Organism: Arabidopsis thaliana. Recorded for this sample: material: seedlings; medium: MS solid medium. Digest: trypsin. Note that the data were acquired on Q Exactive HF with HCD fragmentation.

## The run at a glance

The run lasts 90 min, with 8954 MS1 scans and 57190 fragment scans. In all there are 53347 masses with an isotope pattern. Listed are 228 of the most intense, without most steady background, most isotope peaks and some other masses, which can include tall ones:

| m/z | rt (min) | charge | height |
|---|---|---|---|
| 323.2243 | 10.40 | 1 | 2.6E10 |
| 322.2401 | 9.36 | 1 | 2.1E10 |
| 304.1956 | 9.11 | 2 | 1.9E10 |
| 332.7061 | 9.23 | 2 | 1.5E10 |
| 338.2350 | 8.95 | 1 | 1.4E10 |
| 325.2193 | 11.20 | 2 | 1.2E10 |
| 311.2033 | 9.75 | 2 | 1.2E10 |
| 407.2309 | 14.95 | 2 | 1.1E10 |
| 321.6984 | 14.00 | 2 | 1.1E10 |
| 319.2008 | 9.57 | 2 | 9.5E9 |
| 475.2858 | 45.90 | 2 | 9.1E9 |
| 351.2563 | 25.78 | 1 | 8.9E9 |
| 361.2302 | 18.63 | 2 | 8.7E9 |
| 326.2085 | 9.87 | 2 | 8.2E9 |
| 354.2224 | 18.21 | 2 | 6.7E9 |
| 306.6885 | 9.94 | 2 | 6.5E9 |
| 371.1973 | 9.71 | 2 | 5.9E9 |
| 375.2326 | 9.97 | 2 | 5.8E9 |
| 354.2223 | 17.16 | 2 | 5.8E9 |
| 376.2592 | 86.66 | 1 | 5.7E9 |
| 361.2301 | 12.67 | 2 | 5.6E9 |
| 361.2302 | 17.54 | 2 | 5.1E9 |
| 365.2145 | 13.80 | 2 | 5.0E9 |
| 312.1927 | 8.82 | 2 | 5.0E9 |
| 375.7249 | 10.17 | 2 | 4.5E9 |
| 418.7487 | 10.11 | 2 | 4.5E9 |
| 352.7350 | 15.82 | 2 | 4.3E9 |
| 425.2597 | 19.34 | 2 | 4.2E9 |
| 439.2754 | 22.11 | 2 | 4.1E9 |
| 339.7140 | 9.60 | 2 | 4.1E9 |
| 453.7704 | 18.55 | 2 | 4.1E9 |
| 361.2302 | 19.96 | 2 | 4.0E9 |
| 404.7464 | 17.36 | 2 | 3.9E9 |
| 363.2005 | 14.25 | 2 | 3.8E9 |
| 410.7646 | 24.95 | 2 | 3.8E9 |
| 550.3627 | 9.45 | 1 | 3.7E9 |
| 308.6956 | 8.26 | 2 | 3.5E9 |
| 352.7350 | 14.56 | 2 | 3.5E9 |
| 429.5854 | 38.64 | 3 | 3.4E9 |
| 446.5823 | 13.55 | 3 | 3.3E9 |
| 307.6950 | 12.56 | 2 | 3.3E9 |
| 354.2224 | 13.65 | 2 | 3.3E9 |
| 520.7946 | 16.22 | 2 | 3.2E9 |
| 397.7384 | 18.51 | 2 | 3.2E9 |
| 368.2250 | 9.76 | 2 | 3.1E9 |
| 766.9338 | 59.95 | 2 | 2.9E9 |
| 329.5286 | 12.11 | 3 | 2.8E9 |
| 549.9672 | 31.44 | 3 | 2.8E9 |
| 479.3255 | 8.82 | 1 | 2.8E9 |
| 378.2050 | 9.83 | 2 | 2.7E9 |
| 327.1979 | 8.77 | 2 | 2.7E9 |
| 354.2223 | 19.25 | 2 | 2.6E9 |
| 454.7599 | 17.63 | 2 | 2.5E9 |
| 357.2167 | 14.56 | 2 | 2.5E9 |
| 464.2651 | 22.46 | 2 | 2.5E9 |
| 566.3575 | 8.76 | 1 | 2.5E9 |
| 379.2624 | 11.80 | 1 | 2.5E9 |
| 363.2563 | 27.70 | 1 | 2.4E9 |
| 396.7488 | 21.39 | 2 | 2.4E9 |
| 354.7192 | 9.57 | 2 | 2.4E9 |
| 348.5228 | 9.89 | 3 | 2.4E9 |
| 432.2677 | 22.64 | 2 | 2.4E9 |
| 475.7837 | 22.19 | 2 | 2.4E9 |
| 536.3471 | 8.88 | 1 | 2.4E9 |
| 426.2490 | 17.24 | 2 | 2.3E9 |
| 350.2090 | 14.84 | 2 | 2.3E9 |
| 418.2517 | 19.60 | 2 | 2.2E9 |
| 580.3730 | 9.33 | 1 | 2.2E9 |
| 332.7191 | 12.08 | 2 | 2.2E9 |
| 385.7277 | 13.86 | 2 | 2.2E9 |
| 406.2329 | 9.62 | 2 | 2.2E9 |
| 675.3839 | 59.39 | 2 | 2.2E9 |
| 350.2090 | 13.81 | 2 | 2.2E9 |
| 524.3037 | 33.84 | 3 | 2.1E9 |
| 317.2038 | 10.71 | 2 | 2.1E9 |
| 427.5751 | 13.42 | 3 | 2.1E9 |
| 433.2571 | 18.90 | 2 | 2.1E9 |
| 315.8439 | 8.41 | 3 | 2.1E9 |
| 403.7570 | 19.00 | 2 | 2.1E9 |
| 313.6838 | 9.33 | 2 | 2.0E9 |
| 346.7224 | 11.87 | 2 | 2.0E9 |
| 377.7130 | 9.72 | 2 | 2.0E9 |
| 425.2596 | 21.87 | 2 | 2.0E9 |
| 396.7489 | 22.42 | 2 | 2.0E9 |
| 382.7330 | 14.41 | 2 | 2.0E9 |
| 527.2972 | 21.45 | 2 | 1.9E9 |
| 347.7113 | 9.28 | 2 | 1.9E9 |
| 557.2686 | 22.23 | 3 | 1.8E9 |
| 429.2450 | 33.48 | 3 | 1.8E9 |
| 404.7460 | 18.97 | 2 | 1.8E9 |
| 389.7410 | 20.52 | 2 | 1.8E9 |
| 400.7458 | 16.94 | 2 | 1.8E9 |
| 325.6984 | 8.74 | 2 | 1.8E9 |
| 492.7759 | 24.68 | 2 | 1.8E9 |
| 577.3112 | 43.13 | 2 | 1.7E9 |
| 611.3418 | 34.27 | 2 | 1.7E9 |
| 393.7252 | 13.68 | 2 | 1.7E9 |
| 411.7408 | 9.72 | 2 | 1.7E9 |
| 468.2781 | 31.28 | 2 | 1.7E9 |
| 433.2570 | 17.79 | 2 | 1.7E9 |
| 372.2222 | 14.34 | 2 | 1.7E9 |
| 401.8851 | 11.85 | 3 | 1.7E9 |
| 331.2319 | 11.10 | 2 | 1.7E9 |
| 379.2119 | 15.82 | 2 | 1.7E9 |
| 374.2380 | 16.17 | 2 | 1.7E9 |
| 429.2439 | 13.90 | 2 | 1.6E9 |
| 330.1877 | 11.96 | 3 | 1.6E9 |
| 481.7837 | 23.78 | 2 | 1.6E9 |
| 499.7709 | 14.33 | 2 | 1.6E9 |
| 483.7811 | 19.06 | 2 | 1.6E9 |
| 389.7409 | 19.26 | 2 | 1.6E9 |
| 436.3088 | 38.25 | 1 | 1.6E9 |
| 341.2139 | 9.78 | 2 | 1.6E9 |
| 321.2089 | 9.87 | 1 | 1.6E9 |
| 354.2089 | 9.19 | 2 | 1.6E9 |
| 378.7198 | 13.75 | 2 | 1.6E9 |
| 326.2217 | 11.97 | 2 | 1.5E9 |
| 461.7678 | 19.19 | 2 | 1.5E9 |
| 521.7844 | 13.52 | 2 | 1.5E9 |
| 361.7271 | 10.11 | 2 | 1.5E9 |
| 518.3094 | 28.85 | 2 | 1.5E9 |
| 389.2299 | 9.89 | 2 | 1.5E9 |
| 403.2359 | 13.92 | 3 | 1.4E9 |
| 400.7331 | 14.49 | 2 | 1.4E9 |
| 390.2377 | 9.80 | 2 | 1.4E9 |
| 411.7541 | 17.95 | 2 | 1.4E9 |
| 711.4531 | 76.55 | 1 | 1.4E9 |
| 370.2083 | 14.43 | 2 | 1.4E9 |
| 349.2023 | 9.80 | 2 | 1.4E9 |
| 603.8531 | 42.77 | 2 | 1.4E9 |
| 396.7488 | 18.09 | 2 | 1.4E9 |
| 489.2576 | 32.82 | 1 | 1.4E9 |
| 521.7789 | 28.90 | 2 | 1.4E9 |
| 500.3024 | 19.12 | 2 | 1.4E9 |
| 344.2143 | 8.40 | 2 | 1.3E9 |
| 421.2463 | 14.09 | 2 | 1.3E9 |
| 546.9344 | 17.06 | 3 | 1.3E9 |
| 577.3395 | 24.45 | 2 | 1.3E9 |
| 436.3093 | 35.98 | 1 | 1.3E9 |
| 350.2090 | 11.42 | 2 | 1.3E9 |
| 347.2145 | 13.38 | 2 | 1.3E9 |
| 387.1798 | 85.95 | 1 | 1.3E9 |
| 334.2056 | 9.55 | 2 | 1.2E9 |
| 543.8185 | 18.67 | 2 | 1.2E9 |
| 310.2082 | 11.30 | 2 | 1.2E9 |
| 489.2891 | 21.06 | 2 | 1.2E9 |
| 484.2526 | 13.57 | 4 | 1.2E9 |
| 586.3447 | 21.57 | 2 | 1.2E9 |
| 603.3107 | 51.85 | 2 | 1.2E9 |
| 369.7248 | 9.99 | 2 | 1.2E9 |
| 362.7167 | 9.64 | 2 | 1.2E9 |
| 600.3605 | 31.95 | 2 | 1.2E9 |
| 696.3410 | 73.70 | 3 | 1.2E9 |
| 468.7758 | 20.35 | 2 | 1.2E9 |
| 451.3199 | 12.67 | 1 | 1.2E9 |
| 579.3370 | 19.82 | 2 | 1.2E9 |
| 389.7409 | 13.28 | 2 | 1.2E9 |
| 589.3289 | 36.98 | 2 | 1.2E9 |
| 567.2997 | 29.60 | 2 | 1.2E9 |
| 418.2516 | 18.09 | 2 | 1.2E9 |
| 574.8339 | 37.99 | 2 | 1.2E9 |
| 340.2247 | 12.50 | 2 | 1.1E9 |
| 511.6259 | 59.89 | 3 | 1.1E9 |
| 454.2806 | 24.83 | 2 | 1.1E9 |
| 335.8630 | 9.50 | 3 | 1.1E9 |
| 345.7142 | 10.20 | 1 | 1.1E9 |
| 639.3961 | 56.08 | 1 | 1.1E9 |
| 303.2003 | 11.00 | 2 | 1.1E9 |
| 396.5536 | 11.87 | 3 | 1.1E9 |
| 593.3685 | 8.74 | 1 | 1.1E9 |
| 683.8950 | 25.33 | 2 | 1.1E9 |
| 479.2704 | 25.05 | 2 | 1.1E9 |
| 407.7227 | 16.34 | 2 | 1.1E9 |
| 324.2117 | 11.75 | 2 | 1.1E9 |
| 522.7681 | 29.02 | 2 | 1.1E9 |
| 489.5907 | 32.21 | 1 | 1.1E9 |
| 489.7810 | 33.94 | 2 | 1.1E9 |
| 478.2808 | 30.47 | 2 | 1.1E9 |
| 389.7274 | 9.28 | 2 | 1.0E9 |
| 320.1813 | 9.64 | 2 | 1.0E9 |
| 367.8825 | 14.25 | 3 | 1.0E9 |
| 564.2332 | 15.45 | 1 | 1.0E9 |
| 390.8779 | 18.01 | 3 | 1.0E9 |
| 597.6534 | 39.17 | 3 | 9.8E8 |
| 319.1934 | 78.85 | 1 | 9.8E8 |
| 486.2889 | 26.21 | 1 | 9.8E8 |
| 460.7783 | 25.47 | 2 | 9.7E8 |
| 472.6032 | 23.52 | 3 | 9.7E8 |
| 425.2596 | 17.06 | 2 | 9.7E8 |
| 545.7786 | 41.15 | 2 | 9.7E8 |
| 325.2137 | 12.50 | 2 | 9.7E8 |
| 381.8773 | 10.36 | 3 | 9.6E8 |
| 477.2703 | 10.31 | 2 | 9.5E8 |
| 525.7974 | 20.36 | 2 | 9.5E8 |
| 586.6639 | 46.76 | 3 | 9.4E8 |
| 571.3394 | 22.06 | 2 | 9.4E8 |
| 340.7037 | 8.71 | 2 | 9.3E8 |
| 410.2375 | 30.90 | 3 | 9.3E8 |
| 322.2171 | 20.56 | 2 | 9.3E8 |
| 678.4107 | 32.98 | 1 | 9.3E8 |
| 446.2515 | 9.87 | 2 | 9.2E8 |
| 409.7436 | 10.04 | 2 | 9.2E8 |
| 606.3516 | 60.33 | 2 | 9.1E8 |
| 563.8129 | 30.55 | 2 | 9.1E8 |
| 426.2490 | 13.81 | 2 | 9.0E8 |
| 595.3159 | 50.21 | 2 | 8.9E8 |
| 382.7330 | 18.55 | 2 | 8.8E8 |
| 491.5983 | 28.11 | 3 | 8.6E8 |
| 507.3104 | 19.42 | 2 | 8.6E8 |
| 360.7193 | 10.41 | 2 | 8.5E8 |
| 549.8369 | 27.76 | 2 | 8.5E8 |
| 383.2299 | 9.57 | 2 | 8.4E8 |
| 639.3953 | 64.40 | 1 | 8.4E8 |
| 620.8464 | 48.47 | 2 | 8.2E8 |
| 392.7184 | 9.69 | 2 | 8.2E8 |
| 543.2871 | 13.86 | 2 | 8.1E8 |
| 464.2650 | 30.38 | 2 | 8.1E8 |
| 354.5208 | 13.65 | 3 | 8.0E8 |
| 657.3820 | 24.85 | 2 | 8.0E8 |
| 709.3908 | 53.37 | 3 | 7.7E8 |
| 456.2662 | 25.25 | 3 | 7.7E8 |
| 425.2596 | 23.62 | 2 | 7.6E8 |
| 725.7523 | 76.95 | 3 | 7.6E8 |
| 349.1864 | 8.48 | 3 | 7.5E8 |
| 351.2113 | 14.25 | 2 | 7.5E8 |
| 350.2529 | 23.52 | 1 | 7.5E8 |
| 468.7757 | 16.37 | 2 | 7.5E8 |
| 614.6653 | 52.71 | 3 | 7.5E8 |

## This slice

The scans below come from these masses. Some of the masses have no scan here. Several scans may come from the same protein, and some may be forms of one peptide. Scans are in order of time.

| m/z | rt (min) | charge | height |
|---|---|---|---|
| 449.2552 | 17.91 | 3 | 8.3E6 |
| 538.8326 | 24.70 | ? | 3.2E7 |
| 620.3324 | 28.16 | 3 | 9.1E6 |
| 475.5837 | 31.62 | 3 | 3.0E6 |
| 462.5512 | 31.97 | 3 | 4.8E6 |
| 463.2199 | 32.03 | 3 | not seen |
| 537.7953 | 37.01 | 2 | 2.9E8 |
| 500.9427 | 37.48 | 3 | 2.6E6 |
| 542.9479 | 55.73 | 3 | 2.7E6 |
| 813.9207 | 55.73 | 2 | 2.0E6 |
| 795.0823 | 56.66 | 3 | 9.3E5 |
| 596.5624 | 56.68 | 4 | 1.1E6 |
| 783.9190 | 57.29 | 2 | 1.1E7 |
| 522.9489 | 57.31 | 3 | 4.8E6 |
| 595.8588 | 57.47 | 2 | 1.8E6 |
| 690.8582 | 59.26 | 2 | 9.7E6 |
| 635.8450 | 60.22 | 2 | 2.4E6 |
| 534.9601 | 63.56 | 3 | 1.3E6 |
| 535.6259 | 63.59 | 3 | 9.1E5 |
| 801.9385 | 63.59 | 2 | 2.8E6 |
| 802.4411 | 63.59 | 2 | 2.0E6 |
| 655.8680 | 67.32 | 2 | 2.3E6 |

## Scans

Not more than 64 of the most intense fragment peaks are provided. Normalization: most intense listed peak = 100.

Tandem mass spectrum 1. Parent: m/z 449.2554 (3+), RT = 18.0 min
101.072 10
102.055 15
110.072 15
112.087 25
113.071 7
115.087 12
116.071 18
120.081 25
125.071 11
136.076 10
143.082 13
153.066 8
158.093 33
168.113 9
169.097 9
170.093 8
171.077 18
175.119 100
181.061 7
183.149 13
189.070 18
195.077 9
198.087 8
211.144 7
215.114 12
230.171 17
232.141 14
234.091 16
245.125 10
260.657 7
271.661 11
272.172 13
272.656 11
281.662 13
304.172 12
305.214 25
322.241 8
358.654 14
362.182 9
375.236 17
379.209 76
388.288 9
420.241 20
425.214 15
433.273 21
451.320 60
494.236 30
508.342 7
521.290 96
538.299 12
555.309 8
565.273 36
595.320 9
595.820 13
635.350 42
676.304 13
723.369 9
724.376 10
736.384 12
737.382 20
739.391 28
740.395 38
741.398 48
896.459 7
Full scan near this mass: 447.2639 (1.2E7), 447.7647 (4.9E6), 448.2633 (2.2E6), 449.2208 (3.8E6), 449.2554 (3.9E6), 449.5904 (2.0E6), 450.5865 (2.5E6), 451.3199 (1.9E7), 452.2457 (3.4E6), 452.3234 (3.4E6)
First choice: [+304.2071]-QLEENRPR (60%)
Source protein: Putative kinase-like protein TMKL1 (TMKL1, P33543), if the peptide is right
Explained peaks:
mz,ion
101.072,Imm-Q
102.055,Imm-E
112.087,Imm-R-NH3
158.093,y1-NH3
175.119,y1
271.661,y4^2
272.172,y2
305.214,tag ion
433.273,b1
896.459,y7-NH3

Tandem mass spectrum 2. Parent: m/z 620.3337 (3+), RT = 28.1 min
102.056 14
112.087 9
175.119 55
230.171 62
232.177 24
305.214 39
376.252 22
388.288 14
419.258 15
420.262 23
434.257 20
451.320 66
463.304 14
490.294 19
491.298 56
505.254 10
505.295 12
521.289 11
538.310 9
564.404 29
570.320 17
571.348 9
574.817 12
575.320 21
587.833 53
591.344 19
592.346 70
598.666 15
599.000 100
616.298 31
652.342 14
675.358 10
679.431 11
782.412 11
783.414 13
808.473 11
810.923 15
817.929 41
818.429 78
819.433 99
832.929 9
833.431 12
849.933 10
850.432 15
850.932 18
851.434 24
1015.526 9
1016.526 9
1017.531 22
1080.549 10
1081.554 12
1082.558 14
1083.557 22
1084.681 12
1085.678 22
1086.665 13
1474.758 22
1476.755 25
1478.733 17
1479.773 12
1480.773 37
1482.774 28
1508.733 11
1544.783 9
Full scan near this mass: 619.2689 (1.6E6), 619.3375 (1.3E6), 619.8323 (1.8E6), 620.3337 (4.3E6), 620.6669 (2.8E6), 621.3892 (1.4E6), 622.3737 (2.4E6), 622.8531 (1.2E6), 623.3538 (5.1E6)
First choice: [+304.2071]-EANM[+15.9949]EREDIK[+304.2071] (85%)
Source protein: Galactinol synthase 1 (GOLS1, O22893)
Explained peaks:
mz,ion
102.056,Imm-E
112.087,Imm-R-NH3
305.214,tag ion
434.257,b1
451.320,y1
505.295,b2
538.310,y6-H2O^2
564.404,y2
591.344,a3
599.000,precursor-CH4SO^3
679.431,y3
808.473,y4

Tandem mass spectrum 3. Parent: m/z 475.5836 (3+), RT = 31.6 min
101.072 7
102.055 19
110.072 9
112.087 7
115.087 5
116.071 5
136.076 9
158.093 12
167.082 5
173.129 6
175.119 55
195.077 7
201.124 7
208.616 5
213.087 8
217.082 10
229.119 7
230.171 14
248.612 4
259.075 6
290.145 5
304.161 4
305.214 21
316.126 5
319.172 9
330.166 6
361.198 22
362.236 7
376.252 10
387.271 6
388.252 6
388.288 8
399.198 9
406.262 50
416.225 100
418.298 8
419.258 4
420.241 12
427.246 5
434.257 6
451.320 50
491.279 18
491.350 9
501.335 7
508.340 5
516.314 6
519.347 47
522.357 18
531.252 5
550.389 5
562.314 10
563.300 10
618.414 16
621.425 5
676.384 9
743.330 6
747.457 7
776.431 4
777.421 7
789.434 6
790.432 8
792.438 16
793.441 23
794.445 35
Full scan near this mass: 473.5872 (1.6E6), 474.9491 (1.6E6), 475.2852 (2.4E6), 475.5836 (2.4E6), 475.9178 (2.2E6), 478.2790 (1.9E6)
First choice: [+304.2071]-TIVEM[+15.9949]DPGSR (99%)
Source protein: Peroxidase 3 (PER3, O23044)
Explained peaks:
mz,ion
102.055,Imm-E
112.087,Imm-R-NH3
158.093,y1-NH3
175.119,y1
208.616,y4^2
305.214,tag ion
319.172,y3
399.198,y4-NH3
406.262,b1
416.225,y4
491.350,a2
501.335,b2-H2O
519.347,b2
531.252,y5
618.414,b3
743.330,y7-CH4SO
747.457,b4

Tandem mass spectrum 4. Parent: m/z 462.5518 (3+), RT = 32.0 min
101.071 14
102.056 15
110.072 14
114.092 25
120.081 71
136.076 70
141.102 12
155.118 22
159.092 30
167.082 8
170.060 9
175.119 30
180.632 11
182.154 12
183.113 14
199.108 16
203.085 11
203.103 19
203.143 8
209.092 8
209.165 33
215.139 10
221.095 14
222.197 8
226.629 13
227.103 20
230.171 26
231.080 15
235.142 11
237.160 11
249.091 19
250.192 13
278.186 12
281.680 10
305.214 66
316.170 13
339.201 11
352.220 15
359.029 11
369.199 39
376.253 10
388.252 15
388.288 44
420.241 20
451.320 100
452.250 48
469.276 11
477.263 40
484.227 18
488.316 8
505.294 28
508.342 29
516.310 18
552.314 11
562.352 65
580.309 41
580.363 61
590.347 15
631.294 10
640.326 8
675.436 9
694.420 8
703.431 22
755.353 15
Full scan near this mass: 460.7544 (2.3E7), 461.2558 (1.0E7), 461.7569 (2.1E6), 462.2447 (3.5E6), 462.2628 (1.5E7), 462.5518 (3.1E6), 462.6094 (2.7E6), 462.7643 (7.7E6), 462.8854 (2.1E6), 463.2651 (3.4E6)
First choice: [+304.2071]-DGYDFDGHR (99%)
Source protein: Serine/arginine-rich-splicing factor SR34 (SR34, O22315)
Explained peaks:
mz,ion
110.072,Imm-H
120.081,Imm-F
136.076,Imm-Y
175.119,y1
305.214,tag ion
369.199,y3
420.241,b1
477.263,b2
484.227,y4
631.294,y5
640.326,b3
755.353,b4

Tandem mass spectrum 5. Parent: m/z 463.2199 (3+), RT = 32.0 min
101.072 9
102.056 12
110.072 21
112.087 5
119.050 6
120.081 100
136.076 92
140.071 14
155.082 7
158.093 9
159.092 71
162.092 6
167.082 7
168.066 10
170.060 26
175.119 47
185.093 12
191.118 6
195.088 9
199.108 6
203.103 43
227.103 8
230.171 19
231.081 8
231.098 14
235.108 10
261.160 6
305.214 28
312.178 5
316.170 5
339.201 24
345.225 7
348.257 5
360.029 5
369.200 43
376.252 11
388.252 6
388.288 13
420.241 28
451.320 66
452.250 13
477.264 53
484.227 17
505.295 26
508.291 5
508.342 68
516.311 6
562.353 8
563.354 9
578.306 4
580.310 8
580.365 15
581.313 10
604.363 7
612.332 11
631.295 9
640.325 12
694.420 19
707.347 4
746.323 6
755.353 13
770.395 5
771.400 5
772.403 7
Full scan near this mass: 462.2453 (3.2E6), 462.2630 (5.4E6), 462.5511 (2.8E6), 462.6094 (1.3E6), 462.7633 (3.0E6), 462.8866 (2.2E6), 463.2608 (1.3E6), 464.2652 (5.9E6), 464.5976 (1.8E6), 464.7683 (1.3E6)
First choice: [+304.2071]-DGYDFDGHR selected as M+2 (99%)
Source protein: Serine/arginine-rich-splicing factor SR34 (SR34, O22315)
Explained peaks:
mz,ion
110.072,Imm-H
112.087,Imm-R-NH3
120.081,Imm-F
136.076,Imm-Y
158.093,y1-NH3
175.119,y1
305.214,tag ion
312.178,y2
369.200,y3
420.241,b1
477.264,b2
484.227,y4
612.332,a3
631.295,y5
640.325,b3
746.323,y6
755.353,b4

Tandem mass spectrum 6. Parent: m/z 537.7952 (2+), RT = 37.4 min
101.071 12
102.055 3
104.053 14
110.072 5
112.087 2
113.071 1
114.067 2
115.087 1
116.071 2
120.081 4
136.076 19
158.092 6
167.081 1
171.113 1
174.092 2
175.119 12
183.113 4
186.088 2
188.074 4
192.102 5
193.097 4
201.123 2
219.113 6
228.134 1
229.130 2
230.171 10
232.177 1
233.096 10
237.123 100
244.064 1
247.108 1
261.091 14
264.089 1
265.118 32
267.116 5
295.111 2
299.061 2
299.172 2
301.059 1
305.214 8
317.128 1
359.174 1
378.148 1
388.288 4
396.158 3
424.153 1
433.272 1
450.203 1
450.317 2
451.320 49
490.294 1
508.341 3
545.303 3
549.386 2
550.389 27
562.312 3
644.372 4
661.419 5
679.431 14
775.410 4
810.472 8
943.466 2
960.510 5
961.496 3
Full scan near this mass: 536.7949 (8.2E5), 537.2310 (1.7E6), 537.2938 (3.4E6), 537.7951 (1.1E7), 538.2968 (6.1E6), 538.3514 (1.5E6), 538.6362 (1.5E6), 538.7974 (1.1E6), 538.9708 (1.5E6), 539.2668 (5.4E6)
First choice: not identified

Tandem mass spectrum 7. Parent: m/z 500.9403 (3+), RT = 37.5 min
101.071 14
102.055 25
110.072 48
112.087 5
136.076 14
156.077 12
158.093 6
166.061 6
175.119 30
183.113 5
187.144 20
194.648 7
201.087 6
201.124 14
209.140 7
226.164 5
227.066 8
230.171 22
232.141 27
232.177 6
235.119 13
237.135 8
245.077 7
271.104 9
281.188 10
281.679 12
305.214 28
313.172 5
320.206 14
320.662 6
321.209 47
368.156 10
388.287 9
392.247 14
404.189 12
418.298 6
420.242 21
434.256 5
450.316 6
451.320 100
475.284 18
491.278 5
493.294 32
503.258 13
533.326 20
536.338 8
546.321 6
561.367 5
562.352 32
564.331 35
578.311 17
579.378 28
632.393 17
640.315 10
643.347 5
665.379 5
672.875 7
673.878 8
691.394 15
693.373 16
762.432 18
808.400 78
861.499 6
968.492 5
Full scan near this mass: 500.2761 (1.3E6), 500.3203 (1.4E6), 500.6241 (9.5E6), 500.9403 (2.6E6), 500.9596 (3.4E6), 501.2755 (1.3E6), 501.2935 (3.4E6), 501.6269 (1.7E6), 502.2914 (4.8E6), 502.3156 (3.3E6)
First choice: [+304.2071]-EGSLAVHVGDGR (99%)
Source protein: Protein-L-isoaspartate O-methyltransferase 1 (PIMT1, Q42539)
Explained peaks:
mz,ion
102.055,Imm-E
110.072,Imm-H
112.087,Imm-R-NH3
158.093,y1-NH3
175.119,y1
232.141,y2
305.214,tag ion
320.662,y6^2
404.189,y4
434.256,b1
491.278,b2
503.258,y5
578.311,b3
640.315,y6
691.394,b4
762.432,b5
861.499,b6

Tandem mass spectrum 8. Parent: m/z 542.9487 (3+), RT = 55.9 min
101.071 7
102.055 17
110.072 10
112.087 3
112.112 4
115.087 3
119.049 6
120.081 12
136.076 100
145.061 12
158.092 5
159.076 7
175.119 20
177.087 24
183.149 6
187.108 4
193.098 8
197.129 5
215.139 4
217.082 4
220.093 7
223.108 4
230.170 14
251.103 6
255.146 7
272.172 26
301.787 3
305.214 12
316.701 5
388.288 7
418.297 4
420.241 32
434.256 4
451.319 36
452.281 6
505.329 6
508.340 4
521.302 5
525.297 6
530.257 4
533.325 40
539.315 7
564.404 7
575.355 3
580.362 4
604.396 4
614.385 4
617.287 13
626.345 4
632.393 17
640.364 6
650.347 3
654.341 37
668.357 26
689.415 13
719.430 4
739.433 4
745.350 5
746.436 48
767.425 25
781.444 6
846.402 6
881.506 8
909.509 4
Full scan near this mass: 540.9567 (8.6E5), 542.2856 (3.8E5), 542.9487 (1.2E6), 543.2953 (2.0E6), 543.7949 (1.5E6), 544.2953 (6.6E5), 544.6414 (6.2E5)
First choice: [+304.2071]-FSELTQSEEPR (99%)
Source protein: 4-coumarate--CoA ligase 2 (4CL2, Q9S725)
Explained peaks:
mz,ion
101.071,Imm-Q
102.055,Imm-E
112.087,Imm-R-NH3
120.081,Imm-F
158.092,y1-NH3
175.119,y1
255.146,y2-NH3
272.172,y2
305.214,tag ion
452.281,b1
521.302,b2-H2O
530.257,y4
539.315,b2
617.287,y5
640.364,a3
650.347,b3-H2O
668.357,b3
745.350,y6
781.444,b4
846.402,y7

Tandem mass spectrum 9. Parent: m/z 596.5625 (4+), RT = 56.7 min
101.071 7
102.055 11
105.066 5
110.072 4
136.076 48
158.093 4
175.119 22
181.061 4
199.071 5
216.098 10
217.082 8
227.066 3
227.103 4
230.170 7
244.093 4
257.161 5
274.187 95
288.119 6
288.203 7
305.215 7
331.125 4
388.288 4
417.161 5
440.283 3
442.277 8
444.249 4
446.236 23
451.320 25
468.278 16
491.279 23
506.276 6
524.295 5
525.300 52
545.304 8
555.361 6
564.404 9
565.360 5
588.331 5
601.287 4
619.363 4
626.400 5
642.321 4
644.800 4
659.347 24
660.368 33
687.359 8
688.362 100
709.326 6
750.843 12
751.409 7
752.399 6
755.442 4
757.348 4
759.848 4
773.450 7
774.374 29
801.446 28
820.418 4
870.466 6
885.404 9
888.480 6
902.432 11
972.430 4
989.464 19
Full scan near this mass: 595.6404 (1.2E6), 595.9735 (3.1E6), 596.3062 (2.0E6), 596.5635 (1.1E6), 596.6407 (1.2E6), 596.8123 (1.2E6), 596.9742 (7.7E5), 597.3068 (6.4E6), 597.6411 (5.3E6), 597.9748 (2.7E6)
First choice: [+304.2071]-DTAIHEDDSETVAMIK[+304.2071] (90%)
Source protein: NifU-like protein 5, mitochondrial (NIFU5, Q9C8J2)
Explained peaks:
mz,ion
102.055,Imm-E
110.072,Imm-H
305.215,tag ion
451.320,y1
564.404,y2
601.287,b8^2
644.800,b9^2
709.326,b10^2
750.843,b11-H2O^2
759.848,b11^2
Further peaks fit a co-eluting peptide: [+304.2071]-YGYLSQDNVGDVR/3 at m/z 597.31, with y1 175.119, y2 274.187, y4 446.236, b2 525.300, y5 545.304, y6 659.347, b3 688.362, y7 774.374, b4 801.446, b5 888.480, y8 902.432, y9 989.464

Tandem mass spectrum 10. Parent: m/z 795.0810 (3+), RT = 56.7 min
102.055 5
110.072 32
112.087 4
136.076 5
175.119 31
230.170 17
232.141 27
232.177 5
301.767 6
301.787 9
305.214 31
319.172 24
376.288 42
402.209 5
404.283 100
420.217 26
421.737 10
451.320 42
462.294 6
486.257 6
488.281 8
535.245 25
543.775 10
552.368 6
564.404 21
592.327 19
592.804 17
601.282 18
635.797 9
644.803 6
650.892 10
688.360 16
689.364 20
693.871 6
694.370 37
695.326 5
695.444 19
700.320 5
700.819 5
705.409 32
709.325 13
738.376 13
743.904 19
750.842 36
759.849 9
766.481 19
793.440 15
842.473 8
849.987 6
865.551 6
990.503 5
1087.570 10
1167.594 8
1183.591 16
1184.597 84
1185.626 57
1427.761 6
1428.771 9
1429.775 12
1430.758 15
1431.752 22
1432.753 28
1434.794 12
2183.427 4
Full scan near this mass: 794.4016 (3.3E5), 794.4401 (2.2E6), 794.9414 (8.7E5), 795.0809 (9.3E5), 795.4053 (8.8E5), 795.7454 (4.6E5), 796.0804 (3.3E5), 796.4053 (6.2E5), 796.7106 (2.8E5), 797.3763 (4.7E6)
The same neutral mass as scan 9, in a different charge state and at about the same time. The peaks in common include scan 9's b8^2, b9^2, b10^2, b11^2, y1 and y2.
First choice: [+304.2071]-DTAIHEDDSETVAMIK[+304.2071] (99%)
Source protein: NifU-like protein 5, mitochondrial (NIFU5, Q9C8J2)
Explained peaks:
mz,ion
102.055,Imm-E
110.072,Imm-H
305.214,tag ion
421.737,b5^2
451.320,y1
486.257,b6^2
543.775,b7^2
564.404,y2
592.327,b3
601.282,b8^2
635.797,b9-H2O^2
644.803,b9^2
695.444,y3
700.320,b10-H2O^2
700.819,b10-H2O^2 13C
705.409,b4
709.325,b10^2
750.842,b11-H2O^2
759.849,b11^2
766.481,y4
842.473,b5
865.551,y5

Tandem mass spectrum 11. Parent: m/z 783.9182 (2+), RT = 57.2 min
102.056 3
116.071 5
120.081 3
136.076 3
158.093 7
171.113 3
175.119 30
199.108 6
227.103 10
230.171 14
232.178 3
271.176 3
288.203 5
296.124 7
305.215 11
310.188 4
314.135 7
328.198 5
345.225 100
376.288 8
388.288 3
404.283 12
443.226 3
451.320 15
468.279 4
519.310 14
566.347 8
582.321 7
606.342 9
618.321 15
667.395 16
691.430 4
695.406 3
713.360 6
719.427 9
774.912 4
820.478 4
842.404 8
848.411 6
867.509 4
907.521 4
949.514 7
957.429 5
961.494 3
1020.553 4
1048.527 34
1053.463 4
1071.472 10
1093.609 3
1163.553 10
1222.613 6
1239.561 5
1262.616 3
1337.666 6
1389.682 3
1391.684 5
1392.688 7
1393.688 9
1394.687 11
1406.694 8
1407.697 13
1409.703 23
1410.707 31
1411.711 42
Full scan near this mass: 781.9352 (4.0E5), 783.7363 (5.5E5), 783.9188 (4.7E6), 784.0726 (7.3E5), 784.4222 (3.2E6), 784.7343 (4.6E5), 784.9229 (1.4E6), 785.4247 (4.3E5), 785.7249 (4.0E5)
First choice: [+304.2071]-VDSITEASDGLR (99%)
Source protein: Lycopene epsilon cyclase, chloroplastic (LUT2, Q38932)
Explained peaks:
mz,ion
102.056,Imm-E
158.093,y1-NH3
171.113,internal GL
175.119,y1
271.176,y2-NH3
288.203,y2
305.215,tag ion
328.198,y3-NH3
345.225,y3
376.288,a1
404.283,b1
443.226,y4-NH3
519.310,b2
606.342,b3
618.321,y6
691.430,a4
719.427,b4
774.912,precursor-H2O^2
820.478,b5
848.411,y8
949.514,b6
961.494,y9
1020.553,b7
1048.527,y10
1163.553,y11
1222.613,b9

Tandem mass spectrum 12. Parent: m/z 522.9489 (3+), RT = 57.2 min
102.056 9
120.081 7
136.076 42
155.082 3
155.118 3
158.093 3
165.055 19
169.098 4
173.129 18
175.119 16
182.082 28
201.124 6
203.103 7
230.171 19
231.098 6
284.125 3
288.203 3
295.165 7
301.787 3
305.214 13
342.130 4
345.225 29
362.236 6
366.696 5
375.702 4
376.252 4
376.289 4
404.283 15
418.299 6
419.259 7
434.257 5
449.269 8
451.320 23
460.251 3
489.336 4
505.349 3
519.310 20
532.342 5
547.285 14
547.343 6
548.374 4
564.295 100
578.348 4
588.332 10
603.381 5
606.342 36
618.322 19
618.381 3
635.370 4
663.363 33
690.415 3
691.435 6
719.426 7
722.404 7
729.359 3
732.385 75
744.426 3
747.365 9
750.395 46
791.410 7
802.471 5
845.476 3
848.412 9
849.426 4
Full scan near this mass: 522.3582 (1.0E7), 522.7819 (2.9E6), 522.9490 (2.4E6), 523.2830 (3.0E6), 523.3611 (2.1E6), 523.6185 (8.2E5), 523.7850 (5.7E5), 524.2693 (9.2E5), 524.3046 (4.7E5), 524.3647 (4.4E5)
The same neutral mass as scan 11, in a different charge state and at about the same time. Recurring here: scan 11's b2, b3, b4, y1, y2, y3, y6 and y8.
First choice: [+304.2071]-VDSITEASDGLR (99%)
Source protein: Lycopene epsilon cyclase, chloroplastic (LUT2, Q38932)
Explained peaks:
mz,ion
102.056,Imm-E
158.093,y1-NH3
175.119,y1
288.203,y2
305.214,tag ion
345.225,y3
376.289,a1
404.283,b1
460.251,y4
519.310,b2
547.285,y5
578.348,a3
588.332,b3-H2O
606.342,b3
618.322,y6
691.435,a4
719.426,b4
729.359,y7-H2O
747.365,y7
802.471,b5-H2O
848.412,y8

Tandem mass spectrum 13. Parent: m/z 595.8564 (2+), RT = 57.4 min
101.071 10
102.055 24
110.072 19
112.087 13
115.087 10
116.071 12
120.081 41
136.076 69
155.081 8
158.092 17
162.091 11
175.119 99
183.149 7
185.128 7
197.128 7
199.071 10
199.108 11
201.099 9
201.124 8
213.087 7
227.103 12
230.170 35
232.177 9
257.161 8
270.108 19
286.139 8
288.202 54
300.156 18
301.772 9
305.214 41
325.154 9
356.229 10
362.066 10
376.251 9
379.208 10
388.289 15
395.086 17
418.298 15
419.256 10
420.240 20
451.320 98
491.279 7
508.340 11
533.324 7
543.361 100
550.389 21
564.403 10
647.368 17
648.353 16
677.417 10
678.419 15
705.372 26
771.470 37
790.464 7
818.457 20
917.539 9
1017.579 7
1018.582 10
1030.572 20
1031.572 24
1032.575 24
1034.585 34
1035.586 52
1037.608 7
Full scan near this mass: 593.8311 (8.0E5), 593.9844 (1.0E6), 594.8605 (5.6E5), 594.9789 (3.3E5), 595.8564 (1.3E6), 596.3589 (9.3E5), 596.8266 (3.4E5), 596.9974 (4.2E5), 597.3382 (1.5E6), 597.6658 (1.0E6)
First choice: [+304.2071]-DIDGIVVR (99%)
Source protein: DSI-1VOC (At1g07645, A0A178W443)
Explained peaks:
mz,ion
112.087,Imm-R-NH3
158.092,y1-NH3
175.119,y1
257.161,y2-NH3
286.139,internal IDG
305.214,tag ion
356.229,y3-NH3
420.240,b1
533.324,b2
543.361,y5
648.353,b3
705.372,b4
771.470,y7
790.464,a5
818.457,b5

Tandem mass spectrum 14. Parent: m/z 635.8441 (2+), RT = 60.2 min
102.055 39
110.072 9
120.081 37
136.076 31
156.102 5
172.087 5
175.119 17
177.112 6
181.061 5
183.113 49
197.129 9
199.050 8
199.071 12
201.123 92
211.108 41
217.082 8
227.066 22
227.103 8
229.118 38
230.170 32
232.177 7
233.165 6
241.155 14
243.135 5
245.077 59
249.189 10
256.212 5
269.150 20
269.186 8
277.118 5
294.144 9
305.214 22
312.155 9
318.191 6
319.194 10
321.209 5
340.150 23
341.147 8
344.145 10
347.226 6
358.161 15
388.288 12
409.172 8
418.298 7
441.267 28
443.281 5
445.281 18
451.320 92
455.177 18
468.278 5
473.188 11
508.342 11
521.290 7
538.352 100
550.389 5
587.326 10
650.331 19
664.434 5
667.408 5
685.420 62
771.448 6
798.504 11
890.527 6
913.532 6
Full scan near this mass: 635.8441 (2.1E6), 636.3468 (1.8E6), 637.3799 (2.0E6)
First choice: EVEDLFSK[+304.2071] (99%)
Source protein: Serine/arginine-rich-splicing factor SR34 (SR34, O22315) (or a close relative)
Explained peaks:
mz,ion
102.055,a1
120.081,Imm-F
201.123,a2
211.108,b2-H2O
217.082,internal ED-CO
227.066,internal ED-H2O
229.118,b2
245.077,internal ED
305.214,tag ion
340.150,b3-H2O
344.145,internal VED
358.161,b3
451.320,y1
455.177,b4-H2O
473.188,b4
538.352,y2
667.408,y3-H2O
685.420,y3
798.504,y4
913.532,y5

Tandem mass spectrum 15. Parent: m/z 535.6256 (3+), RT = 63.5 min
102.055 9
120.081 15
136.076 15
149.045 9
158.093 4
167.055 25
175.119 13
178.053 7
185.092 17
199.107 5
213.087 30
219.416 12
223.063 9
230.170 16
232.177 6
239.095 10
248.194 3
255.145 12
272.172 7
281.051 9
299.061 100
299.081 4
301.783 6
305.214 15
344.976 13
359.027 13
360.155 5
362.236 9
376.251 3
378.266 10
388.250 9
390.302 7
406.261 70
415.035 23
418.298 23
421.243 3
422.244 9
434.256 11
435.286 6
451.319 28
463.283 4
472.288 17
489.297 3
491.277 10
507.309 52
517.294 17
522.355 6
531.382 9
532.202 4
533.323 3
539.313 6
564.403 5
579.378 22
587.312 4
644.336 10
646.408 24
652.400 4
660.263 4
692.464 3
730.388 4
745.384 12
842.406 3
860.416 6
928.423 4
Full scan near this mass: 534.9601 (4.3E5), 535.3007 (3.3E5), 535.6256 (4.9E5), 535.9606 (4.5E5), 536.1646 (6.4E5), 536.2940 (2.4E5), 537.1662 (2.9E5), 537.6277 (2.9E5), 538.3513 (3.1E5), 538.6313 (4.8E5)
First choice: [+304.2071]-ILDPDTGDSLPR selected as M+2 (90%)
Source protein: 4-coumarate--CoA ligase 2 (4CL2, Q9S725)
Explained peaks:
mz,ion
158.093,y1-NH3
175.119,y1
255.145,y2-NH3
272.172,y2
305.214,tag ion
390.302,a1
418.298,b1
472.288,y4
531.382,b2
587.312,y5
644.336,y6
646.408,b3
745.384,y7
842.406,y8-H2O
860.416,y8

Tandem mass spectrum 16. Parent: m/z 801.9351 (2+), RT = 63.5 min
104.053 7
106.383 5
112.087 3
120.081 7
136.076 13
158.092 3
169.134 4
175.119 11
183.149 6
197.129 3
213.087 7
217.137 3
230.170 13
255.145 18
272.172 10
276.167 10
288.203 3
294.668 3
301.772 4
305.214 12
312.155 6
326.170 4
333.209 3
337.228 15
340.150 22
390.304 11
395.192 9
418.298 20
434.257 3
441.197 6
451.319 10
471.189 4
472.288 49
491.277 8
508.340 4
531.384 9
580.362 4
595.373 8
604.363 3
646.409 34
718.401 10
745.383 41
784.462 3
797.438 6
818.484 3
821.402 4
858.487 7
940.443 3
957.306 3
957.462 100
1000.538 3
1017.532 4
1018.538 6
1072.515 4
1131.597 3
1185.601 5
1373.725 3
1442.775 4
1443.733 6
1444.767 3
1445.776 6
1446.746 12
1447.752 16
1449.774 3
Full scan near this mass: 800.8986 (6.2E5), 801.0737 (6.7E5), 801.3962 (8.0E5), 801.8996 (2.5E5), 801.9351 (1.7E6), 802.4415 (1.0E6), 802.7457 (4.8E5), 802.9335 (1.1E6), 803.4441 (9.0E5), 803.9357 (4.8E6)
First choice: [+304.2071]-ILDPDTGDSLPR (99%)
Source protein: 4-coumarate--CoA ligase 2 (4CL2, Q9S725)
Explained peaks:
mz,ion
112.087,Imm-R-NH3
158.092,y1-NH3
175.119,y1
213.087,internal DP
255.145,y2-NH3
272.172,y2
305.214,tag ion
326.170,internal LDP
390.304,a1
418.298,b1
441.197,internal LDPD
472.288,y4
531.384,b2
646.409,b3
745.383,y7
858.487,b5
940.443,y9-NH3
957.462,y9

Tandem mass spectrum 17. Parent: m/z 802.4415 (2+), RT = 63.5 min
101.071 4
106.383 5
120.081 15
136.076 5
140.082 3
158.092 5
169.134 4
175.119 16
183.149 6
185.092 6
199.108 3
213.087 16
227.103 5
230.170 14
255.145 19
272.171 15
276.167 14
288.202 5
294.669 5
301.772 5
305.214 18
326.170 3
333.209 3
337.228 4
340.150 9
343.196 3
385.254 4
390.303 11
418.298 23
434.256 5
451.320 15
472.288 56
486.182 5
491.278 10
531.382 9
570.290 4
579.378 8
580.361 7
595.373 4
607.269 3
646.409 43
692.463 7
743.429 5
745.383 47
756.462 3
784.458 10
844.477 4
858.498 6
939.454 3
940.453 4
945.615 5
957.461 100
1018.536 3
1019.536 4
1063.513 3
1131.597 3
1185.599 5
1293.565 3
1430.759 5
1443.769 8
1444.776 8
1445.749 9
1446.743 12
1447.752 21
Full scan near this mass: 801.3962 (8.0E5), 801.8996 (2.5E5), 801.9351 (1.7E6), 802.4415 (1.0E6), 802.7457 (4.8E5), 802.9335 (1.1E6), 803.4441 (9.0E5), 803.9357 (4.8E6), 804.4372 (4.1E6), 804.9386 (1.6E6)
First choice: [+304.2071]-ILDPDTGDSLPR selected as M+1 (99%)
Source protein: 4-coumarate--CoA ligase 2 (4CL2, Q9S725)
Explained peaks:
mz,ion
158.092,y1-NH3
175.119,y1
185.092,internal DP-CO
213.087,internal DP
255.145,y2-NH3
272.171,y2
305.214,tag ion
326.170,internal LDP
385.254,y3
390.303,a1
418.298,b1
472.288,y4
486.182,internal PDTGD
531.382,b2
570.290,y5-NH3
646.409,b3
745.383,y7
939.454,y9-H2O
940.453,y9-H2O 13C
957.461,y9

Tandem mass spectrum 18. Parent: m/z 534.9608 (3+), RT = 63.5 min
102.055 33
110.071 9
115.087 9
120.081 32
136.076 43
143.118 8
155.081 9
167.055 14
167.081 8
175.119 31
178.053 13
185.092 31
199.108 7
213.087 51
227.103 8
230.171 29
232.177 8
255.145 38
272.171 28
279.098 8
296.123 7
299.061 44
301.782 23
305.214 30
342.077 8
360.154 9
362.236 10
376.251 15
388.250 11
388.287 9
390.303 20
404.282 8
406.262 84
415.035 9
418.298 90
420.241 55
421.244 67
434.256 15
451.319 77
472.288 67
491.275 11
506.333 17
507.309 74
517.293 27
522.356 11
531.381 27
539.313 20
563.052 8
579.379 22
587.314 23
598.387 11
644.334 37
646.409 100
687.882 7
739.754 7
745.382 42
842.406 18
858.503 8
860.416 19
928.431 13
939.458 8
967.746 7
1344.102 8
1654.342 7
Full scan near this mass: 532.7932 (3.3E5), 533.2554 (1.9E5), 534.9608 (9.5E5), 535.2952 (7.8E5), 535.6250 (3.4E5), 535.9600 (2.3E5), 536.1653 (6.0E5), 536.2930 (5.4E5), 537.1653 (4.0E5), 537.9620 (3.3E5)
The same neutral mass as scan 16, at another charge and at about the same time. The peaks in common include that scan's b1, b2, b3, y1, y2, y4 and y7.
First choice: [+304.2071]-ILDPDTGDSLPR (99%)
Source protein: 4-coumarate--CoA ligase 2 (4CL2, Q9S725)
Explained peaks:
mz,ion
175.119,y1
255.145,y2-NH3
272.171,y2
305.214,tag ion
390.303,a1
418.298,b1
472.288,y4
531.381,b2
587.314,y5
644.334,y6
646.409,b3
745.382,y7
842.406,y8-H2O
860.416,y8
939.458,y9-H2O

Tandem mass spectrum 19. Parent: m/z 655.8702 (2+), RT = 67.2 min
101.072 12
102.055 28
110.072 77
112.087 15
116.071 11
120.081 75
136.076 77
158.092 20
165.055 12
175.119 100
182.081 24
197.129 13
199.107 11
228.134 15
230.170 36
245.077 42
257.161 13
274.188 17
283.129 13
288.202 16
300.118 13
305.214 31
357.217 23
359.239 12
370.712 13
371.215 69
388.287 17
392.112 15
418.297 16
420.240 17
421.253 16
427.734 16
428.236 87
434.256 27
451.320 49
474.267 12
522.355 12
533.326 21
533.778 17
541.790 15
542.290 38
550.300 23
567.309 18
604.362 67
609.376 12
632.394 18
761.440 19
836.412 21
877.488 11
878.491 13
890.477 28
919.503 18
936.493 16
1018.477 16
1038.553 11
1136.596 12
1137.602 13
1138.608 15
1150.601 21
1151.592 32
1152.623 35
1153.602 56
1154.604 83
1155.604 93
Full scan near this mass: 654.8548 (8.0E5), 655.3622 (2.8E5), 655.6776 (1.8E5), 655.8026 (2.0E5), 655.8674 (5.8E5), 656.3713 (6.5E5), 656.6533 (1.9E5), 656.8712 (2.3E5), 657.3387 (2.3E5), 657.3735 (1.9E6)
First choice: [+304.2071]-EVVEEFVR (99%)
Source protein: Laccase-15 (TT10, Q84J37)
Explained peaks:
mz,ion
102.055,Imm-E
112.087,Imm-R-NH3
120.081,Imm-F
158.092,y1-NH3
175.119,y1
257.161,y2-NH3
274.188,y2
305.214,tag ion
421.253,y3
434.256,b1
533.326,b2
550.300,y4
632.394,b3
761.440,b4
877.488,y7
878.491,y7 13C
890.477,b5

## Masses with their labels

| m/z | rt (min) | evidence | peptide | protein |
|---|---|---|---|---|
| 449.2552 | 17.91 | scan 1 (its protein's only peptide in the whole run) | [+304.2071]-QLEENRPR (uncertain) | TMKL1, if the peptide is right (rests on one peptide) |
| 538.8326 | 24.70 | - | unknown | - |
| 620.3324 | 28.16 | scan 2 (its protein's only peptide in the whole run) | [+304.2071]-EANM[+15.9949]EREDIK[+304.2071] | GOLS1 (rests on one peptide) |
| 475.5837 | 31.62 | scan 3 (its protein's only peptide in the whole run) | [+304.2071]-TIVEM[+15.9949]DPGSR | PER3 (rests on one peptide) |
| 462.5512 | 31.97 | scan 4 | [+304.2071]-DGYDFDGHR | SR34 |
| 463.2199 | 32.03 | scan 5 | [+304.2071]-DGYDFDGHR selected as M+2 | SR34 |
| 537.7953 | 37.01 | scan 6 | unknown | - |
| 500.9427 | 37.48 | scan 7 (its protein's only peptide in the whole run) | [+304.2071]-EGSLAVHVGDGR | PIMT1 (rests on one peptide) |
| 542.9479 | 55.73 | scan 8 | [+304.2071]-FSELTQSEEPR | 4CL2 |
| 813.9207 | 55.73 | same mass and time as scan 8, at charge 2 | [+304.2071]-FSELTQSEEPR | 4CL2 |
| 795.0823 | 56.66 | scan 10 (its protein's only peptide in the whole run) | [+304.2071]-DTAIHEDDSETVAMIK[+304.2071] | NIFU5 (rests on one peptide) |
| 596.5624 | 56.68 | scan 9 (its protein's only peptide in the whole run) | [+304.2071]-DTAIHEDDSETVAMIK[+304.2071] | NIFU5 (rests on one peptide) |
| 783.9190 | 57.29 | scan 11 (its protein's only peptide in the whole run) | [+304.2071]-VDSITEASDGLR | LUT2 (rests on one peptide) |
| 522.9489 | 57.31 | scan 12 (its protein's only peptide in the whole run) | [+304.2071]-VDSITEASDGLR | LUT2 (rests on one peptide) |
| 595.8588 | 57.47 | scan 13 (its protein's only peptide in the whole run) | [+304.2071]-DIDGIVVR | DSI-1VOC (A0A178W443) (rests on one peptide) |
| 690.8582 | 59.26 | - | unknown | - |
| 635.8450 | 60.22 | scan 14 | EVEDLFSK[+304.2071] | SR34 (or a close relative) |
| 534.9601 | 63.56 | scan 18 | [+304.2071]-ILDPDTGDSLPR | 4CL2 |
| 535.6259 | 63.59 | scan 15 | [+304.2071]-ILDPDTGDSLPR selected as M+2 | 4CL2 |
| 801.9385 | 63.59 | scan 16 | [+304.2071]-ILDPDTGDSLPR | 4CL2 |
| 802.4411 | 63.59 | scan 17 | [+304.2071]-ILDPDTGDSLPR selected as M+1 | 4CL2 |
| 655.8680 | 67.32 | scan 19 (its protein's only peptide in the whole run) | [+304.2071]-EVVEEFVR | TT10 (rests on one peptide) |

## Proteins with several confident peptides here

- Scans 4, 5 and 14: 2 peptides of Serine/arginine-rich-splicing factor SR34 (SR34, O22315). These scans cover residues 22-29 and 66-74 of its 303 residues. 1 of the peptides could also come from a close relative.
- Scans 8, 15, 16, 17 and 18: 2 peptides of 4-coumarate--CoA ligase 2 (4CL2, Q9S725). These scans cover residues 174-184 and 385-396 of its 556 residues.